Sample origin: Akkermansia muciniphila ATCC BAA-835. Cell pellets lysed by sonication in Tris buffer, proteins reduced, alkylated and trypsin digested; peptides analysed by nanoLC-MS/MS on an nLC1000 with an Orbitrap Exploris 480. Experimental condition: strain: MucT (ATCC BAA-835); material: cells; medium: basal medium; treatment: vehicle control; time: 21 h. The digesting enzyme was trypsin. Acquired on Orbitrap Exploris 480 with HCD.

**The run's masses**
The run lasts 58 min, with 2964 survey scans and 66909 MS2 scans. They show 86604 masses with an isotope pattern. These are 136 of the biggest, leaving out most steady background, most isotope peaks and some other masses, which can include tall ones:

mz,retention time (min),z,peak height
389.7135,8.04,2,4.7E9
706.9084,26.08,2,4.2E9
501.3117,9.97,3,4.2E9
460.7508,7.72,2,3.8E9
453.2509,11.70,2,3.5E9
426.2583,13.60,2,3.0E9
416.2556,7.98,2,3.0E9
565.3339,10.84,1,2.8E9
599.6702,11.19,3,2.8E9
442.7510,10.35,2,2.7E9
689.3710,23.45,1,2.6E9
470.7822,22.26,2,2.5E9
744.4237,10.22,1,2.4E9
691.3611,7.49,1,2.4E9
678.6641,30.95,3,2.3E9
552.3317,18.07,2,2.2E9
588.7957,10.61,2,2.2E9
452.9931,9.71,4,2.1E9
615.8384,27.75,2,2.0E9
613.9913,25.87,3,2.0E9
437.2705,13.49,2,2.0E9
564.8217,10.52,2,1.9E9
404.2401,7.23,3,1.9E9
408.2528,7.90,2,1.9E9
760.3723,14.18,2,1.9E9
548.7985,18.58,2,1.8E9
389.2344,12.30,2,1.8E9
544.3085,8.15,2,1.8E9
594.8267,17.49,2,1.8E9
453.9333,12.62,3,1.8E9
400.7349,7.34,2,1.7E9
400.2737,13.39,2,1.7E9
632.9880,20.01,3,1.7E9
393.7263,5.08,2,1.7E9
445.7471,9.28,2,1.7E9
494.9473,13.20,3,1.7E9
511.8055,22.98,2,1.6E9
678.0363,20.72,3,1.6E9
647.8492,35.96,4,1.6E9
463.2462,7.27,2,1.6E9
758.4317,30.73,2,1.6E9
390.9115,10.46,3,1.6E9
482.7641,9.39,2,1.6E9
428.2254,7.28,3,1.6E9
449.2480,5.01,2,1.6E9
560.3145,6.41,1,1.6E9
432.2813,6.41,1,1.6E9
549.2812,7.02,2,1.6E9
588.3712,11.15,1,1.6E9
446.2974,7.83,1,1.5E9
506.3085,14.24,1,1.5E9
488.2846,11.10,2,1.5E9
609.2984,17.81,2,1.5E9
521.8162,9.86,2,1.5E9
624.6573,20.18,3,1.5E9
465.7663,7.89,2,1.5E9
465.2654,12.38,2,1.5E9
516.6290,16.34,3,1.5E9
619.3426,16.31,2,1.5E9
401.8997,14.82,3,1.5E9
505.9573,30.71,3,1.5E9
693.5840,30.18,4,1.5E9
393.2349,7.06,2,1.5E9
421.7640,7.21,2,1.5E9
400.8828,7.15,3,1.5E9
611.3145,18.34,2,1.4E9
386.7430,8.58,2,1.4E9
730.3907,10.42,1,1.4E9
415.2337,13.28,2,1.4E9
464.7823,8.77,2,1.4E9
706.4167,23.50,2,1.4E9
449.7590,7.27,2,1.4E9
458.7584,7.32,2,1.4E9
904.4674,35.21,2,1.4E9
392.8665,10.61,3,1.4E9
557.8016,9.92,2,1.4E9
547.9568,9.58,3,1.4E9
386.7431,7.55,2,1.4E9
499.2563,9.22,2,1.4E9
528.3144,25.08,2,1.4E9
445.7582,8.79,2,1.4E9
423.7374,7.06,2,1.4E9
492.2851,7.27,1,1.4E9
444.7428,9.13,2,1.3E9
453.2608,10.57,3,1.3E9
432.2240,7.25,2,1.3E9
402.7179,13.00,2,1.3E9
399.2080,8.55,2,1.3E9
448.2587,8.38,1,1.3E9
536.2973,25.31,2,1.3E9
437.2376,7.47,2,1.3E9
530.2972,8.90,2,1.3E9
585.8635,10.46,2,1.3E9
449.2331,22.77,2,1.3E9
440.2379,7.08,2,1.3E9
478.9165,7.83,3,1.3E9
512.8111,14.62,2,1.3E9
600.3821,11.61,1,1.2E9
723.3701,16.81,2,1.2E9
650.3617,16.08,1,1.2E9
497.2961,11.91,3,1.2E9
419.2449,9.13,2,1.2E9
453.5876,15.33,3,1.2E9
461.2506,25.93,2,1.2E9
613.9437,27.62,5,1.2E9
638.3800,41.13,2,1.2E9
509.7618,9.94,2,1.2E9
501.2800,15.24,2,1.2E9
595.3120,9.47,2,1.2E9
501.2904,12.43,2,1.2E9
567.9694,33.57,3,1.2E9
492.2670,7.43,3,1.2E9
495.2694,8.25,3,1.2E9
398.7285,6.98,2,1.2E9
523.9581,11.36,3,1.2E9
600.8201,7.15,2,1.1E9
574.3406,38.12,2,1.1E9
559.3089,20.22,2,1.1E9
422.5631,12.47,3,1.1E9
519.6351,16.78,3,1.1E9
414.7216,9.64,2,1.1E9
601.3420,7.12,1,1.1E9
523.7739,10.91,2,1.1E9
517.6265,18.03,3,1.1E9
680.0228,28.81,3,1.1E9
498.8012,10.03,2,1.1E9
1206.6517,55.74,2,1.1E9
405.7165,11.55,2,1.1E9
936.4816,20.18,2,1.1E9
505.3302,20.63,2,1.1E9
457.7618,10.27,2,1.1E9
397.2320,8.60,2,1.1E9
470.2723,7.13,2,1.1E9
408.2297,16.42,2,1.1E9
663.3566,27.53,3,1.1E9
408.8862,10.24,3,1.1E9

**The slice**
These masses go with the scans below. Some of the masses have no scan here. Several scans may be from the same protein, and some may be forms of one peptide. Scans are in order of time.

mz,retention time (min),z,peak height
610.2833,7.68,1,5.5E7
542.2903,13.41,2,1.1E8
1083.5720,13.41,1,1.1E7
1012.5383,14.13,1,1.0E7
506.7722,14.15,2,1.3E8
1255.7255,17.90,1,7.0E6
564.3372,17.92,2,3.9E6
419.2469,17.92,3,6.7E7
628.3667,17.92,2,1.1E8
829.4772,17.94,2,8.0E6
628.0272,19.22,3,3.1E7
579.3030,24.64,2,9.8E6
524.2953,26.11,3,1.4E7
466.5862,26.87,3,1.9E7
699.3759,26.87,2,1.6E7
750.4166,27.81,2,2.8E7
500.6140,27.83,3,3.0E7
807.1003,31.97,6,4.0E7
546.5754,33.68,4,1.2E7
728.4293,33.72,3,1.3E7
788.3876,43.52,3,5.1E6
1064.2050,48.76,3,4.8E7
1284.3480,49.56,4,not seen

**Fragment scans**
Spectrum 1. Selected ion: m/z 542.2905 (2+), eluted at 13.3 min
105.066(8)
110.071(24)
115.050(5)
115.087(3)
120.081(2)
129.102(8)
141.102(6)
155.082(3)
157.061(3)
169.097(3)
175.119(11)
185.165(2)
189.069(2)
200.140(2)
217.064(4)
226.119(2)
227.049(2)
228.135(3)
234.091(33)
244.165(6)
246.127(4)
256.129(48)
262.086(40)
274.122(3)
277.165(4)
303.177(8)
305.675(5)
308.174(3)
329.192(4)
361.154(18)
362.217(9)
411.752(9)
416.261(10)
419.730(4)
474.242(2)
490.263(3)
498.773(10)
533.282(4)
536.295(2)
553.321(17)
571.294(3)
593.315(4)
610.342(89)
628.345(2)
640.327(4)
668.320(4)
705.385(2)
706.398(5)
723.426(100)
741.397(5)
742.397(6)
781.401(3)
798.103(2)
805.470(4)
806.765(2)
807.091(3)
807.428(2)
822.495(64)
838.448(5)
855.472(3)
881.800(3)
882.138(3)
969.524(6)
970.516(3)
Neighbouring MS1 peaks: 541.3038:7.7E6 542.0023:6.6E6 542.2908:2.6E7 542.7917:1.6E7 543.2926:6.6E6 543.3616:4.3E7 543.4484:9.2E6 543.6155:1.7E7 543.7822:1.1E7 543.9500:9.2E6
Likeliest peptide: SC[Propionamide]VLGHIQR
Confidence: good
Identified fragments: y1+ at 175.119 | y2+ at 303.177 | y3+ at 416.261 | y4+ at 553.321 | y4++ at 277.165 | y5+ at 610.342 | y5++ at 305.675 | y6+ at 723.426 | y6++ at 362.217 | y7+ at 822.495 | y7++ at 411.752 | y8++ at 498.773 | b2+ at 262.086 | b3+ at 361.154 | b4+ at 474.242 | b6+ at 668.320 | b7+ at 781.401 | y4-NH3+ at 536.295 | y5-NH3+ at 593.315 | y6-NH3+ at 706.398 | y7-NH3+ at 805.470 | y8-NH3++ at 490.263 | a2+ at 234.091 | a6+ at 640.327 | precursor-H2O++ at 533.282 | int(C[Propionamide]V-CO) at 246.127 | int(C[Propionamide]V) at 274.122 | int(LGH) at 308.174 | immonium H at 110.071

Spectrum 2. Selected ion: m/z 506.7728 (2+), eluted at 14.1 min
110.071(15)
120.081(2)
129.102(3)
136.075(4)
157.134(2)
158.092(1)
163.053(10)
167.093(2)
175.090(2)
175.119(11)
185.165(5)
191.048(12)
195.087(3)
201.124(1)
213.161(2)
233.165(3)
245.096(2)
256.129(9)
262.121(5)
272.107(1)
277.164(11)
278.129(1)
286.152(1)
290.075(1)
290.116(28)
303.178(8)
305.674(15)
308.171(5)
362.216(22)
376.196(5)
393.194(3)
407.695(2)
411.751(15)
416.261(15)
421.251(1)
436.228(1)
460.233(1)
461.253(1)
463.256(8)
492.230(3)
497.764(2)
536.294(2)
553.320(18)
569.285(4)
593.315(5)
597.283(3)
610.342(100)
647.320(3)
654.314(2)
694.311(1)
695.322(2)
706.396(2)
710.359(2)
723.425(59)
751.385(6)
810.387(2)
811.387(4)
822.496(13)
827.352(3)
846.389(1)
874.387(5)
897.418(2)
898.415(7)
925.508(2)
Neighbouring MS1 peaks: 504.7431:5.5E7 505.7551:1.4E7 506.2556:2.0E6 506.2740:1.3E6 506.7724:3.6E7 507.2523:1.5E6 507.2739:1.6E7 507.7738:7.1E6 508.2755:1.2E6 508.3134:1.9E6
Against scan 1, the neutral mass is about 71.04 Da lighter. The peaks in common include that scan's y4+, y4++, y5+, y5++, y6+, y6++, y7+ and y7++. Shifted by that mass, divided by the ion's charge: that scan's b2+ to 191.048, b3+ to 290.116, b6+ to 597.283, b7+ to 710.359, y8++ to 463.256.
Likeliest peptide: SCVLGHIQR
Confidence: firm
Identified fragments: y1+ at 175.119 | y2+ at 303.178 | y3+ at 416.261 | y4+ at 553.320 | y4++ at 277.164 | y5+ at 610.342 | y5++ at 305.674 | y6+ at 723.425 | y6++ at 362.216 | y7+ at 822.496 | y7++ at 411.751 | y8+ at 925.508 | y8++ at 463.256 | b2+ at 191.048 | b3+ at 290.116 | b6+ at 597.283 | b7+ at 710.359 | y1-NH3+ at 158.092 | y2-NH3+ at 286.152 | y4-NH3+ at 536.294 | y5-NH3+ at 593.315 | y6-NH3+ at 706.396 | b3-H2O+ at 272.107 | a2+ at 163.053 | a3+ at 262.121 | a6+ at 569.285 | precursor-H2O++ at 497.764 | int(GH-CO) at 167.093 | int(VL-CO) at 185.165 | int(GH) at 195.087 | int(VL) at 213.161 | int(LGH) at 308.171 | int(GHIQ) at 436.228 | immonium H at 110.071

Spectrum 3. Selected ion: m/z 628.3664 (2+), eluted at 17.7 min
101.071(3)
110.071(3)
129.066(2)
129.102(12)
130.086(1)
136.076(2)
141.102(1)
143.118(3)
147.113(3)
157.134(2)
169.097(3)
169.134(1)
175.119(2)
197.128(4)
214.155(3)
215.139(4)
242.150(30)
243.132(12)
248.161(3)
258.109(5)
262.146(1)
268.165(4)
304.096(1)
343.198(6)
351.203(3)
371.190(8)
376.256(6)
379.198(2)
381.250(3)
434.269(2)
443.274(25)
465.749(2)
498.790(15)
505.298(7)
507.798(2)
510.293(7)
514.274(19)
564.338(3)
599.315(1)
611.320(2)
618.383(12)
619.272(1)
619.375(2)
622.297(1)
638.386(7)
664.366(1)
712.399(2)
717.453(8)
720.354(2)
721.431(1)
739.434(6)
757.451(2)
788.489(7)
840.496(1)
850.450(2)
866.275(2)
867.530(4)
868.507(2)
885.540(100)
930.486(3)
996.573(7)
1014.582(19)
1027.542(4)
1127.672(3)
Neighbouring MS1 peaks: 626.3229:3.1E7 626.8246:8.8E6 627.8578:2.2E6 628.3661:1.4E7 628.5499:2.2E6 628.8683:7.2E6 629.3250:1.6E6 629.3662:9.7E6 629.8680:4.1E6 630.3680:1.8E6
Likeliest peptide: GAIEPAVLEKTK
Confidence: firm
Identified fragments: y1+ at 147.113 | y2+ at 248.161 | y3+ at 376.256 | y4+ at 505.298 | y5+ at 618.383 | y6+ at 717.453 | y7+ at 788.489 | y8+ at 885.540 | y8++ at 443.274 | y9+ at 1014.582 | y9++ at 507.798 | y10+ at 1127.672 | y10++ at 564.338 | b2+ at 129.066 | b3+ at 242.150 | b4+ at 371.190 | y1-H2O+ at 129.102 | y1-NH3+ at 130.086 | y8-H2O+ at 867.530 | y8-NH3+ at 868.507 | y8-H2O++ at 434.269 | y9-H2O+ at 996.573 | y9-H2O++ at 498.790 | a2+ at 101.071 | a3+ at 214.155 | a4+ at 343.198 | int(PA-CO) at 141.102 | int(PA) at 169.097 | int(IE-CO) at 215.139 | int(IE) at 243.132 | int(PAV) at 268.165 | int(PAVL) at 381.250 | int(PAVLE) at 510.293 | int(PAVLEK) at 638.386

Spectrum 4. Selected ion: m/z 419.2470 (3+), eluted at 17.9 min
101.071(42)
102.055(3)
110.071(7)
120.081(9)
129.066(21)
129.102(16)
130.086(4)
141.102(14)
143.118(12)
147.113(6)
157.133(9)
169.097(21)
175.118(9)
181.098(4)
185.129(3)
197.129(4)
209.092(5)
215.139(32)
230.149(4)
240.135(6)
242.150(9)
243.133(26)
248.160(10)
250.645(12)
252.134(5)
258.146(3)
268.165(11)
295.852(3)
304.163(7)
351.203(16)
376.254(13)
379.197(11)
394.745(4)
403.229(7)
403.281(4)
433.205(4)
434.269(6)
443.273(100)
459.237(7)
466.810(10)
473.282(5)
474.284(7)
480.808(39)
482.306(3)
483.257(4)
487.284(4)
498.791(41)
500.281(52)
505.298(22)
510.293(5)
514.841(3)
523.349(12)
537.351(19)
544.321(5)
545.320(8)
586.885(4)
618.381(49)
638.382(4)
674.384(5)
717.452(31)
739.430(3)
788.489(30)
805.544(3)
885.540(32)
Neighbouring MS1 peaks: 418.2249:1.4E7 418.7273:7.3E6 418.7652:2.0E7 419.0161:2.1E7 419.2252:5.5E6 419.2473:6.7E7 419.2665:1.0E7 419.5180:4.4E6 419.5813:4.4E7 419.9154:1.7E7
The same neutral mass as scan 3, at another charge and at about the same time. Recurring here: that scan's y2+, y3+, y4+, y5+, y6+, y7+, y8+ and y8++.
Likeliest peptide: GAIEPAVLEKTK
Confidence: firm
Identified fragments: y1+ at 147.113 | y2+ at 248.160 | y3+ at 376.254 | y4+ at 505.298 | y5+ at 618.381 | y6+ at 717.452 | y7+ at 788.489 | y7++ at 394.745 | y8+ at 885.540 | y8++ at 443.273 | b2+ at 129.066 | b3+ at 242.150 | y1-H2O+ at 129.102 | y1-NH3+ at 130.086 | y2-H2O+ at 230.149 | y4-H2O+ at 487.284 | y8-H2O++ at 434.269 | y9-H2O++ at 498.791 | a2+ at 101.071 | int(PA-CO) at 141.102 | int(AI-CO) at 157.133 | int(PA) at 169.097 | int(AI) at 185.129 | int(IE-CO) at 215.139 | int(EK-H2O) at 240.135 | int(IE) at 243.133 | int(EK) at 258.146 | int(PAV) at 268.165 | int(PAVLE) at 510.293 | immonium E at 102.055

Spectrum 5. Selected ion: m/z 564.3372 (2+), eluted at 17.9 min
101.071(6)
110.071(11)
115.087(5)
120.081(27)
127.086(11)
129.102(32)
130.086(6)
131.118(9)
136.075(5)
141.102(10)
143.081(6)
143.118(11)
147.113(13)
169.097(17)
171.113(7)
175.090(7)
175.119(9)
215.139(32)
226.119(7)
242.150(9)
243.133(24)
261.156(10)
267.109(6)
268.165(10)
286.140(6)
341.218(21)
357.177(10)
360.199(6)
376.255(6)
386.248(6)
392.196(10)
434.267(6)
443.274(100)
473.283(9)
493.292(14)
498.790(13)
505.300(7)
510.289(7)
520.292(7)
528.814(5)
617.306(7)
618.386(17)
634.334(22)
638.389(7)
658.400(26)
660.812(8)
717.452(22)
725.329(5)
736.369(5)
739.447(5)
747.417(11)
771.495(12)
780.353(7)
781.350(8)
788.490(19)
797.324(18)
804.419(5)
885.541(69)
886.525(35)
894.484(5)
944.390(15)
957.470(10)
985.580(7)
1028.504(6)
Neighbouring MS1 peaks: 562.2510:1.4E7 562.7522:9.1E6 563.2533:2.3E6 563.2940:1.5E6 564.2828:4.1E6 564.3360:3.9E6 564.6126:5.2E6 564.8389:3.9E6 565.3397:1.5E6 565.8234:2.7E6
Relative to scan 3, the neutral mass is about 128.06 Da lighter. Recurring here: scan 3's y1+, y3+, y4+, y5+, y6+, y7+, y8+ and y8++. Moved by the same mass: scan 3's b4+ to 243.133 (b2+ here).
Likeliest peptide: IEPAVLEKTK
Confidence: firm
Identified fragments: y1+ at 147.113 | y3+ at 376.255 | y4+ at 505.300 | y5+ at 618.386 | y6+ at 717.452 | y7+ at 788.490 | y8+ at 885.541 | y8++ at 443.274 | b2+ at 243.133 | b5+ at 510.289 | y1-H2O+ at 129.102 | y1-NH3+ at 130.086 | y8-H2O++ at 434.267 | y9-H2O++ at 498.790 | a2+ at 215.139 | int(PAV) at 268.165 | int(PAVLEK) at 638.389

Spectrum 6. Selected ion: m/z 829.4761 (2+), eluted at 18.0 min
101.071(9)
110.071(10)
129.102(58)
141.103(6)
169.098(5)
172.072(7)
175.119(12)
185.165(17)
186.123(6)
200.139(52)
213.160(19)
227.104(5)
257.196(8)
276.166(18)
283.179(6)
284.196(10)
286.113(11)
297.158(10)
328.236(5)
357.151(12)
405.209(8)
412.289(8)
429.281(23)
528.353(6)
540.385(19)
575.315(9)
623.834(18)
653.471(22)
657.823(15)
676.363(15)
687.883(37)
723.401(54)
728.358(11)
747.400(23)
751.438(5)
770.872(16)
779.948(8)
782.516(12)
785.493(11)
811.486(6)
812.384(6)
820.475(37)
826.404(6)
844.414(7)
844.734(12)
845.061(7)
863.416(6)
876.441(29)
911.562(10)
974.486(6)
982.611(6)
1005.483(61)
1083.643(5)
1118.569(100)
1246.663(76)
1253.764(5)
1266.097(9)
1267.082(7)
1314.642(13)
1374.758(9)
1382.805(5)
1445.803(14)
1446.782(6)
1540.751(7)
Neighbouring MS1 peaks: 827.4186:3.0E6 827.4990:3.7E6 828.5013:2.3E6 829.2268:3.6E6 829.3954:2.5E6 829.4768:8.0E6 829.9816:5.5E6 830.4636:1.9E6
Likeliest peptide: VIAKKLEEATGIETR
Confidence: firm
Identified fragments: y1+ at 175.119 | y2+ at 276.166 | y3+ at 405.209 | y5+ at 575.315 | y6+ at 676.363 | y7+ at 747.400 | y8+ at 876.441 | y9+ at 1005.483 | y10+ at 1118.569 | y11+ at 1246.663 | y11++ at 623.834 | y12+ at 1374.758 | y12++ at 687.883 | y13+ at 1445.803 | y13++ at 723.401 | y14++ at 779.948 | b2+ at 213.160 | b3+ at 284.196 | b4+ at 412.289 | b5+ at 540.385 | b6+ at 653.471 | b7+ at 782.516 | b8+ at 911.562 | b10+ at 1083.643 | a2+ at 185.165 | precursor-H2O++ at 820.475 | int(AK) at 200.139 | int(KK) at 257.196 | int(AKK) at 328.236

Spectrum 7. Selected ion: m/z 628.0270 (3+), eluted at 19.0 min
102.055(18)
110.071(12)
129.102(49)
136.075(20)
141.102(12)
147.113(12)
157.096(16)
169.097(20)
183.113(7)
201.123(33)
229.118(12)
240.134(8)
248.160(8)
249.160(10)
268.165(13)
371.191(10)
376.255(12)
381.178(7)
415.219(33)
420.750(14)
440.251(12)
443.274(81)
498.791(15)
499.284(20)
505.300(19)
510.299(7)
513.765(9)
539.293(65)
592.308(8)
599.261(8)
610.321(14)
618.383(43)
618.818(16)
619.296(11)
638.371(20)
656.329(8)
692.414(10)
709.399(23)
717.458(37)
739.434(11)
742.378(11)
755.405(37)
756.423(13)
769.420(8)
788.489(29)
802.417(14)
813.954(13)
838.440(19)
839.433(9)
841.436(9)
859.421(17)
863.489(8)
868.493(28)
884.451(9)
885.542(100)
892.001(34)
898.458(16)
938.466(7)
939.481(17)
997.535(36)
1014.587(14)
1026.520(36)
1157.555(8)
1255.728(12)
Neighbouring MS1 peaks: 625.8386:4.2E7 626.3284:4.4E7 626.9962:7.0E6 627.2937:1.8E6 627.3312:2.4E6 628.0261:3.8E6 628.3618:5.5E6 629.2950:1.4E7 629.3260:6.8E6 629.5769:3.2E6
Against scan 4, this peptide measures about 626.34 Da heavier. The peaks in common include scan 4's y2+, y3+, y4+, y5+, y6+, y7+, y8+ and y8++. Moved by the same mass: scan 4's b2+ to 755.405 (b8+ here), b3+ to 868.493 (b9+ here).
Likeliest peptide: VGVDQKGAIEPAVLEKTK
Confidence: firm
Identified fragments: y1+ at 147.113 | y2+ at 248.160 | y3+ at 376.255 | y4+ at 505.300 | y5+ at 618.383 | y6+ at 717.458 | y7+ at 788.489 | y8+ at 885.542 | y8++ at 443.274 | y9+ at 1014.587 | y12+ at 1255.728 | y13++ at 692.414 | y15++ at 813.954 | y16++ at 863.489 | y17++ at 892.001 | b2+ at 157.096 | b4+ at 371.191 | b8+ at 755.405 | b9+ at 868.493 | b10+ at 997.535 | y9-H2O++ at 498.791 | y9-NH3++ at 499.284 | b6-NH3+ at 610.321 | a2+ at 129.102 | int(PA-CO) at 141.102 | int(PA) at 169.097 | int(PAV) at 268.165 | immonium E at 102.055

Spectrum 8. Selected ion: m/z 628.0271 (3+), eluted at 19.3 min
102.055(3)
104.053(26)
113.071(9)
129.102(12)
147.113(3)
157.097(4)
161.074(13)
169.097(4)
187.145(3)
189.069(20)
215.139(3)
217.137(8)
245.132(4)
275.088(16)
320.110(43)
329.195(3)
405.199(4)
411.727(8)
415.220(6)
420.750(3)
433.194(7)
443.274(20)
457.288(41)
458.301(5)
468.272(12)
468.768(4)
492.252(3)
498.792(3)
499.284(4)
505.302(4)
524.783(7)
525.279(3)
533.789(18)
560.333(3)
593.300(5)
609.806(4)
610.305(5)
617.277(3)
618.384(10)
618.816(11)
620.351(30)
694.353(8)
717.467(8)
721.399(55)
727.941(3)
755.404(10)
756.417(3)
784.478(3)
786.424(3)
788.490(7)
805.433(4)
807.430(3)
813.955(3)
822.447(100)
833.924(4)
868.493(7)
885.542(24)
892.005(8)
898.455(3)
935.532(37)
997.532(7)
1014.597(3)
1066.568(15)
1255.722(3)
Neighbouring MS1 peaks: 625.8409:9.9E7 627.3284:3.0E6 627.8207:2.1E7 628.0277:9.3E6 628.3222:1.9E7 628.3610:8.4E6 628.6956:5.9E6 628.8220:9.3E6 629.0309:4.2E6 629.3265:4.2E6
Same precursor as scan 7 and at about the same time. Recurring here: that scan's y5+, y7+, y8+, y8++, y9+, y12+, y15++ and y17++.
Likeliest peptide: VGVDQKGAIEPAVLEKTK
Confidence: firm
Identified fragments: y1+ at 147.113 | y4+ at 505.302 | y5+ at 618.384 | y7+ at 788.490 | y8+ at 885.542 | y8++ at 443.274 | y9+ at 1014.597 | y12+ at 1255.722 | y15++ at 813.955 | y17++ at 892.005 | b2+ at 157.097 | b8+ at 755.404 | b9+ at 868.493 | b10+ at 997.532 | y9-H2O++ at 498.792 | y9-NH3++ at 499.284 | y15-NH3++ at 805.433 | a2+ at 129.102 | immonium E at 102.055
Probable co-eluting peptide: GMMLTTYPGRK/2 at m/z 627.82, with b2+ at 189.069 | b3+ at 320.110 | b4+ at 433.194 | y4+ at 457.288 | y5+ at 620.351 | y6+ at 721.399 | y7+ at 822.447 | y8+ at 935.532 | y9+ at 1066.568

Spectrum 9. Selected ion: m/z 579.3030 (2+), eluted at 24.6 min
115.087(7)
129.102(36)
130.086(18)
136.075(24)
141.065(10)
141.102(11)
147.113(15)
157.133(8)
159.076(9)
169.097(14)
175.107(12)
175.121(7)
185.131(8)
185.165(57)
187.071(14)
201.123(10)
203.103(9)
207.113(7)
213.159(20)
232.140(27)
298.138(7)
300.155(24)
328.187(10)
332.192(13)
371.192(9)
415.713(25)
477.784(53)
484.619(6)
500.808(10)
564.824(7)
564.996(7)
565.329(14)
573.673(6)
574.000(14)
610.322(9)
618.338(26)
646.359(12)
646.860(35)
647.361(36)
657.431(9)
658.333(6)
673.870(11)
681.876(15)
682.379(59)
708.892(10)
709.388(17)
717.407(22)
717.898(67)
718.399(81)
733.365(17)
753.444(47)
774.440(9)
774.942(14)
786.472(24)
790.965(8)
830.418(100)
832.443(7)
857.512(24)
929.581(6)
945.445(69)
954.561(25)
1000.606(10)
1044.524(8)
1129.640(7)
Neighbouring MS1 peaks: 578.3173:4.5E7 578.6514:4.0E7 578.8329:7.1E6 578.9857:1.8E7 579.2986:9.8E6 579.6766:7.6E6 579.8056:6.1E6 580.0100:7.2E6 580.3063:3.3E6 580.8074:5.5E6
Likeliest peptide: LVDPDCQLVR
Confidence: firm
Identified fragments: y1+ at 175.121 | y5+ at 618.338 | y6+ at 733.365 | y7+ at 830.418 | y7++ at 415.713 | y8+ at 945.445 | b2+ at 213.159 | b3+ at 328.187 | a2+ at 185.165

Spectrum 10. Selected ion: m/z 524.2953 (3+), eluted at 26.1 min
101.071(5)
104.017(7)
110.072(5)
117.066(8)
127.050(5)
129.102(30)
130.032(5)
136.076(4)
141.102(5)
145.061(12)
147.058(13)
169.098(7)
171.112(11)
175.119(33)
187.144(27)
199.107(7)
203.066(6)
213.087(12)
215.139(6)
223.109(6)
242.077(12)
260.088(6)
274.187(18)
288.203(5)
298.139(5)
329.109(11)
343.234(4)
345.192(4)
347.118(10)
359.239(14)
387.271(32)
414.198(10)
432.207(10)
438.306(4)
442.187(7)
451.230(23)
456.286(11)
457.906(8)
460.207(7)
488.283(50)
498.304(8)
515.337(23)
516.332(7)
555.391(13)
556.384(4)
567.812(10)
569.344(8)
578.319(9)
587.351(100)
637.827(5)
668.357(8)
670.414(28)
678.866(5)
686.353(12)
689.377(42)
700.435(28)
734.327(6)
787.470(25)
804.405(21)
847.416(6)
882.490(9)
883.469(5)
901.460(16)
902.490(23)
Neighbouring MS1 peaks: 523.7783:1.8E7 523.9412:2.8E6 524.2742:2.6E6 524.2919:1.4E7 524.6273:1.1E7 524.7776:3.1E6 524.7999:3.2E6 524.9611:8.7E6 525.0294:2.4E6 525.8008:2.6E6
Likeliest peptide: TLKLVDPDC[Propionamide]QLVR
Confidence: fair
Identified fragments: y1+ at 175.119 | y2+ at 274.187 | y3+ at 387.271 | y5+ at 689.377 | y5++ at 345.192 | y6+ at 804.405 | y7+ at 901.460 | y7++ at 451.230 | y11++ at 678.866 | b2+ at 215.139 | b3+ at 343.234 | b5+ at 555.391 | b6+ at 670.414 | b8+ at 882.490 | y4-NH3+ at 498.304 | b4-H2O+ at 438.306 | a2+ at 187.144 | int(KLVD) at 456.286 | immonium Q at 101.071

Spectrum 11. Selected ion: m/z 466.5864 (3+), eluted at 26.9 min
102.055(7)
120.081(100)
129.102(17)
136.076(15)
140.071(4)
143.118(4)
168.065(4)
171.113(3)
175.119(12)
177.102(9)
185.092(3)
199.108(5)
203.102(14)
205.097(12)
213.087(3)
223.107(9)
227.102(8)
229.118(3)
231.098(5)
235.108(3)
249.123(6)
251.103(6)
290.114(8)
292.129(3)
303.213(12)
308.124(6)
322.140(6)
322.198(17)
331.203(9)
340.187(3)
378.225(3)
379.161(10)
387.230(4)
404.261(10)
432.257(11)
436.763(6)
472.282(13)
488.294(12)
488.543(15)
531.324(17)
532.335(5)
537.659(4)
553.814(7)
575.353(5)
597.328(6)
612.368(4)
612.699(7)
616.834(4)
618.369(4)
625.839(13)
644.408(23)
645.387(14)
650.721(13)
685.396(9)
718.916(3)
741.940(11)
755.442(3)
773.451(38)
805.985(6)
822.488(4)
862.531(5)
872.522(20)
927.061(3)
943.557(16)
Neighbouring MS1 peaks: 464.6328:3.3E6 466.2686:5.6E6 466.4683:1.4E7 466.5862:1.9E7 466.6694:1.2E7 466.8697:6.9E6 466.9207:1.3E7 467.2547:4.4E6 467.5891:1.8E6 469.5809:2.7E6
Likeliest peptide: FGSYAVELVEKR
Confidence: firm
Identified fragments: y1+ at 175.119 | y2+ at 303.213 | y3+ at 432.257 | y4+ at 531.324 | y5+ at 644.408 | y6+ at 773.451 | y6++ at 387.230 | y7+ at 872.522 | y7++ at 436.763 | y8+ at 943.557 | y8++ at 472.282 | y9++ at 553.814 | y10++ at 597.328 | y11++ at 625.839 | b2+ at 205.097 | b3+ at 292.129 | y6-H2O+ at 755.442 | y6-H2O++ at 378.225 | y11-H2O++ at 616.834 | a2+ at 177.102 | int(AV-CO) at 143.118 | int(AV) at 171.113 | int(SY-CO) at 223.107 | int(VE) at 229.118 | int(YA) at 235.108 | int(SY) at 251.103 | int(GSY-H2O) at 290.114 | int(GSY) at 308.124 | int(SYA) at 322.140 | int(GSYA) at 379.161 | immonium E at 102.055 | immonium F at 120.081 | immonium Y at 136.076

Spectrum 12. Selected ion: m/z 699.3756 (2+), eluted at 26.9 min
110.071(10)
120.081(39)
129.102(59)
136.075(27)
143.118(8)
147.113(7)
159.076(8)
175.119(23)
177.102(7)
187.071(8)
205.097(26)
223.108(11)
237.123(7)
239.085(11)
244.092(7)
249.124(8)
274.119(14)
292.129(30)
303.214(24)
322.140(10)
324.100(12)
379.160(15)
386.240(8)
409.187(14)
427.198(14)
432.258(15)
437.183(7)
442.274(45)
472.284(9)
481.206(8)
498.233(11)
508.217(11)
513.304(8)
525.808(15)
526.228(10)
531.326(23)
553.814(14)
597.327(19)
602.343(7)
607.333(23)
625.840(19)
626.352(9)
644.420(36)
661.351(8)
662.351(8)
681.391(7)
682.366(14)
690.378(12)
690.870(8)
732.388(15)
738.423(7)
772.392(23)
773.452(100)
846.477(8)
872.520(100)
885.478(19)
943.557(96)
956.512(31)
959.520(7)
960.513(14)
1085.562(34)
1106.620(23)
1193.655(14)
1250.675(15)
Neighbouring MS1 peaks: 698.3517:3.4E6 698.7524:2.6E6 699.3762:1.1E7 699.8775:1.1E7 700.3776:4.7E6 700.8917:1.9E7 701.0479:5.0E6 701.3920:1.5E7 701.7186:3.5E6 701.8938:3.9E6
Same neutral mass as scan 11, at another charge and at about the same time. Shared peaks include that scan's y4+, y6+, y7+, y8+, y8++, y9++, y10++ and y11++.
Likeliest peptide: FGSYAVELVEKR
Confidence: firm
Identified fragments: y1+ at 175.119 | y2+ at 303.214 | y3+ at 432.258 | y4+ at 531.326 | y6+ at 773.452 | y7+ at 872.520 | y8+ at 943.557 | y8++ at 472.284 | y9+ at 1106.620 | y9++ at 553.814 | y10+ at 1193.655 | y10++ at 597.327 | y11+ at 1250.675 | y11++ at 625.840 | b2+ at 205.097 | b3+ at 292.129 | b5+ at 526.228 | b3-H2O+ at 274.119 | b4-H2O+ at 437.183 | b5-H2O+ at 508.217 | a2+ at 177.102 | a5+ at 498.233 | int(SYA) at 322.140 | int(GSYA) at 379.160 | immonium F at 120.081 | immonium Y at 136.075

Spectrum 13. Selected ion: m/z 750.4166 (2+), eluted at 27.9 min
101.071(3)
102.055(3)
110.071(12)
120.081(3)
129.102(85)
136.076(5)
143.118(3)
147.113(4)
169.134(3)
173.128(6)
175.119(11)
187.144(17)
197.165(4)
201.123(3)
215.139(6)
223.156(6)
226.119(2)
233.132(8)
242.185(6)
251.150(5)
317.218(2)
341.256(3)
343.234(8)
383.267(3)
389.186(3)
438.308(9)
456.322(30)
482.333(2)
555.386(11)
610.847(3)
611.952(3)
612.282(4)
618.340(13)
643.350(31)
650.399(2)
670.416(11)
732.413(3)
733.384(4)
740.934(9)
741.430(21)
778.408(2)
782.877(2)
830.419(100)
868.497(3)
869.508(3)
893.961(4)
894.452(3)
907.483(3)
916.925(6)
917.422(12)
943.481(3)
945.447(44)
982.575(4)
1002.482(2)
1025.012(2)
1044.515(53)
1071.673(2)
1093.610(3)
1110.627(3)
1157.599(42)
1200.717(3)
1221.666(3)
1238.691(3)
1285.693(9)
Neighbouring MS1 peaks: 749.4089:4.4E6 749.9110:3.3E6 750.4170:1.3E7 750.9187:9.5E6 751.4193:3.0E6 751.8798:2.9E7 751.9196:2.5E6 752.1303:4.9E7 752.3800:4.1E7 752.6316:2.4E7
Compared with scan 9, this peptide measures about 342.23 Da heavier. Recurring here: scan 9's y1+, y5+, y7+ and y8+. Shifted by that mass: that scan's b2+ to 555.386 (b5+ here), b3+ to 670.416 (b6+ here).
Likeliest peptide: TLKLVDPDCQLVR
Confidence: firm
Identified fragments: y1+ at 175.119 | y5+ at 618.340 | y7+ at 830.419 | y8+ at 945.447 | y9+ at 1044.515 | y10+ at 1157.599 | y11+ at 1285.693 | y11++ at 643.350 | b2+ at 215.139 | b3+ at 343.234 | b4+ at 456.322 | b5+ at 555.386 | b6+ at 670.416 | b4-H2O+ at 438.308 | a2+ at 187.144 | int(LK) at 242.185 | int(KLV) at 341.256 | immonium Q at 101.071

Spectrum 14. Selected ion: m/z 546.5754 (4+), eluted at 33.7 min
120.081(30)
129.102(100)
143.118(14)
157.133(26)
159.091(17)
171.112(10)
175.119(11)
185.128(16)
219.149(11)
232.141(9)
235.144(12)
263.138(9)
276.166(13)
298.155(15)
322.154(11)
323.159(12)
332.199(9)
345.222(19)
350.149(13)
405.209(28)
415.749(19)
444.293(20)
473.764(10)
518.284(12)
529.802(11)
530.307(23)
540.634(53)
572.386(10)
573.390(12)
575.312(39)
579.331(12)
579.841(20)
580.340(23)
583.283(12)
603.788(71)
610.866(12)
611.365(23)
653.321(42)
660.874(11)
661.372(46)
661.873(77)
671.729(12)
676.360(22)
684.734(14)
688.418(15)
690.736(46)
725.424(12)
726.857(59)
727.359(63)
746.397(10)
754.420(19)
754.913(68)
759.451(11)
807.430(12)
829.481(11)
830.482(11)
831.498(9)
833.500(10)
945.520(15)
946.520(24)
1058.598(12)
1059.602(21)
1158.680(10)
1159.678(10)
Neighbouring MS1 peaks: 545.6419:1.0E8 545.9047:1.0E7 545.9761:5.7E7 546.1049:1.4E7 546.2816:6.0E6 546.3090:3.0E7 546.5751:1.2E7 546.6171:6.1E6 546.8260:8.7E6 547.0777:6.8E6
Against scan 6, this peptide measures about 525.33 Da heavier. Recurring here: scan 6's y1+, y2+, y3+, y5+ and y6+.
Likeliest peptide: LGGIGKVIAKKLEEATGIETR
Confidence: good
Identified fragments: y1+ at 175.119 | y2+ at 276.166 | y3+ at 405.209 | y5+ at 575.312 | y6+ at 676.360 | y15++ at 829.481 | y19+++ at 671.729 | y20+++ at 690.736 | b2+ at 171.112 | b17++ at 833.500 | a2+ at 143.118

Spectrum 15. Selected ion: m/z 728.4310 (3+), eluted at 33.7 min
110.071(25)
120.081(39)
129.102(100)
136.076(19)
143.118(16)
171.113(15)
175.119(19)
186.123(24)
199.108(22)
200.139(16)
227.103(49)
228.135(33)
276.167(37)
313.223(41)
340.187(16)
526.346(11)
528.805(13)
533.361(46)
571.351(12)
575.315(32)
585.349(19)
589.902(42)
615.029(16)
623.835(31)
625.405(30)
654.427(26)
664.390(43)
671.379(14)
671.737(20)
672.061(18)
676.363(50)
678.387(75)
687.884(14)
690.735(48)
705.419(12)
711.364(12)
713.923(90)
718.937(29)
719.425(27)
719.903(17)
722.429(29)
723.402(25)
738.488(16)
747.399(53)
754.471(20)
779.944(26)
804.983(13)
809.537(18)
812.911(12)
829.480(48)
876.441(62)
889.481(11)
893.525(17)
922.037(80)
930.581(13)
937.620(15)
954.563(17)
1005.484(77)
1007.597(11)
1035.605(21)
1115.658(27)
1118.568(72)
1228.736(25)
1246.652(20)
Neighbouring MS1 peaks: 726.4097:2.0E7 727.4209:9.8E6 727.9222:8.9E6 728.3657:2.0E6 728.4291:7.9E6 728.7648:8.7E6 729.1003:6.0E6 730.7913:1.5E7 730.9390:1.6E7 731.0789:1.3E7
Same neutral mass as scan 14, at another charge and at about the same time. Recurring here: that scan's b2+, y1+, y2+, y5+, y6+, y15++ and y20+++.
Likeliest peptide: LGGIGKVIAKKLEEATGIETR
Confidence: firm
Identified fragments: y1+ at 175.119 | y2+ at 276.167 | y5+ at 575.315 | y6+ at 676.363 | y7+ at 747.399 | y8+ at 876.441 | y9+ at 1005.484 | y10+ at 1118.568 | y11++ at 623.835 | y12++ at 687.884 | y13++ at 723.402 | y14++ at 779.944 | y15++ at 829.480 | y16++ at 893.525 | y17++ at 922.037 | y20++ at 1035.605 | y20+++ at 690.735 | b2+ at 171.113 | b3+ at 228.135 | b7+ at 625.405 | b8+ at 738.488 | b10+ at 937.620 | b11++ at 533.361 | b12++ at 589.902 | b13++ at 654.427 | b15++ at 754.471 | b16++ at 804.983 | b19++ at 954.563 | a2+ at 143.118 | a3+ at 200.139 | precursor-H2O+++ at 722.429 | int(GK) at 186.123 | int(IAK) at 313.223

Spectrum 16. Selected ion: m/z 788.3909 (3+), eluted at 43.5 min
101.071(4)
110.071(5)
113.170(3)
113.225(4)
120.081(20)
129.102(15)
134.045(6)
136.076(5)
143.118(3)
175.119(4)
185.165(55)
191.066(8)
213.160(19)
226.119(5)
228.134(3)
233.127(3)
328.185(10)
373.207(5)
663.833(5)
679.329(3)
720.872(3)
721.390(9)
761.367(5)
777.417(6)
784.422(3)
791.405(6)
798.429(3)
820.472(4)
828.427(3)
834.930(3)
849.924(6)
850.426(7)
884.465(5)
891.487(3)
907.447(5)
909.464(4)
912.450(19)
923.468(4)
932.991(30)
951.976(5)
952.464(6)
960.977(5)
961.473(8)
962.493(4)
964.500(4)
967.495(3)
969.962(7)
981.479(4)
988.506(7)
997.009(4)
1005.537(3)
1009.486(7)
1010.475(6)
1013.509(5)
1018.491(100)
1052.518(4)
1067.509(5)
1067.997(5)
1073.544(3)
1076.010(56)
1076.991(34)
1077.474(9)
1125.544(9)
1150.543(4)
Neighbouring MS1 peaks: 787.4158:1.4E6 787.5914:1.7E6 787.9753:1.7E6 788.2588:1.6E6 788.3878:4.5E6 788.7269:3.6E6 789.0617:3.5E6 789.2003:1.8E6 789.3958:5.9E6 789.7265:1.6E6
Likeliest peptide: LVDPDC[Propionamide]QLVRTARDLGVCFGD
Confidence: speculative
Identified fragments: y1+ at 134.045 | y2+ at 191.066 | y16++ at 912.450 | y17++ at 969.962 | y18++ at 1018.491 | y18+++ at 679.329 | y19++ at 1076.010 | y20++ at 1125.544 | b2+ at 213.160 | b3+ at 328.185 | b18++ at 1013.509 | y18-H2O++ at 1009.486 | a2+ at 185.165 | immonium Q at 101.071 | immonium F at 120.081

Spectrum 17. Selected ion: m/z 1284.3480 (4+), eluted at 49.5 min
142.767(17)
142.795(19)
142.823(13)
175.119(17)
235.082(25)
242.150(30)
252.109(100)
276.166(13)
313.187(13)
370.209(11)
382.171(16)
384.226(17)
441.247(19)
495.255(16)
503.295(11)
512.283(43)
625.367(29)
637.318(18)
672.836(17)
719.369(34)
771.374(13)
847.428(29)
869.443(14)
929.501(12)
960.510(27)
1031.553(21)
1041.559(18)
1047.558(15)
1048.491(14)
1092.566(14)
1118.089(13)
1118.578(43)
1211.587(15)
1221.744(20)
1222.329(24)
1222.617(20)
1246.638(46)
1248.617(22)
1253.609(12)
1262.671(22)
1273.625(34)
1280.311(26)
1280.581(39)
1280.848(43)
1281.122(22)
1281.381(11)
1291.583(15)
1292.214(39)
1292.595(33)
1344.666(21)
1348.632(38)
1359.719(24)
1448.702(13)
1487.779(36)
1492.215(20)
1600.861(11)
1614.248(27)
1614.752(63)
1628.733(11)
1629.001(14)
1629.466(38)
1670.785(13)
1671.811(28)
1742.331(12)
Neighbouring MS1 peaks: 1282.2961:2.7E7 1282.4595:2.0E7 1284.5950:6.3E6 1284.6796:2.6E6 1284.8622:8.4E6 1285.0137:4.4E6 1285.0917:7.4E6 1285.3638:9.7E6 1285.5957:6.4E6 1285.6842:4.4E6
Likeliest peptide: unidentified
Some peaks fit a peptide that may have been co-isolated: MNPLKGACIIGQSGGPTAVINASALGAIQSALQSEQVTR/3 at m/z 1284.68, with y1+ at 175.119 | y2+ at 276.166 | y4+ at 503.295 | y6+ at 719.369 | y7+ at 847.428 | y8+ at 960.510 | y9+ at 1031.553 | b10+ at 1041.559 | y10+ at 1118.578 | y11+ at 1246.638 | y12+ at 1359.719 | y14+ at 1487.779 | y15+ at 1600.861

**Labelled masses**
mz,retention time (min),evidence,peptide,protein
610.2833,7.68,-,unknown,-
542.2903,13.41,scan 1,SC[Propionamide]VLGHIQR,pfkA
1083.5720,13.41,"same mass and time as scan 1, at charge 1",SC[Propionamide]VLGHIQR,pfkA
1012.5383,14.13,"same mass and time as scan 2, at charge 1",SCVLGHIQR,pfkA
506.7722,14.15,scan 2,SCVLGHIQR,pfkA
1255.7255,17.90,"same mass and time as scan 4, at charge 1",GAIEPAVLEKTK,pfkA
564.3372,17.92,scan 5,IEPAVLEKTK,pfkA
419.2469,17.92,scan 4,GAIEPAVLEKTK,pfkA
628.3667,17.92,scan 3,GAIEPAVLEKTK,pfkA
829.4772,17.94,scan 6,VIAKKLEEATGIETR,pfkA
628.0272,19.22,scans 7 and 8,VGVDQKGAIEPAVLEKTK,pfkA
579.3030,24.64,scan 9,LVDPDCQLVR,pfkA
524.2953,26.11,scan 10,TLKLVDPDC[Propionamide]QLVR (uncertain),"pfkA, if the peptide is right"
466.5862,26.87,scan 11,FGSYAVELVEKR,pfkA
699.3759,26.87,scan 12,FGSYAVELVEKR,pfkA
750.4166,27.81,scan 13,TLKLVDPDCQLVR,pfkA
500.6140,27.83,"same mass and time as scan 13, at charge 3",TLKLVDPDCQLVR,pfkA
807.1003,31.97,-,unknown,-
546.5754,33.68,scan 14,LGGIGKVIAKKLEEATGIETR,pfkA
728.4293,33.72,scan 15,LGGIGKVIAKKLEEATGIETR,pfkA
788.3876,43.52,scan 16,LVDPDC[Propionamide]QLVRTARDLGVCFGD (only a guess),"pfkA, if the peptide is right"
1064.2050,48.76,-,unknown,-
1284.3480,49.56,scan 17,unknown,-

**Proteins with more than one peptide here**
- Scans 1, 2, 3, 4, 5, 6, 7, 8, 9, 11, 12, 13, 14 and 15: 9 peptides of ATP-dependent 6-phosphofructokinase (pfkA, B2UL30). These scans cover residues 83-100, 257-286, 301-312 and 336-348 of its 359 residues. Scans 10 and 16 may belong here too.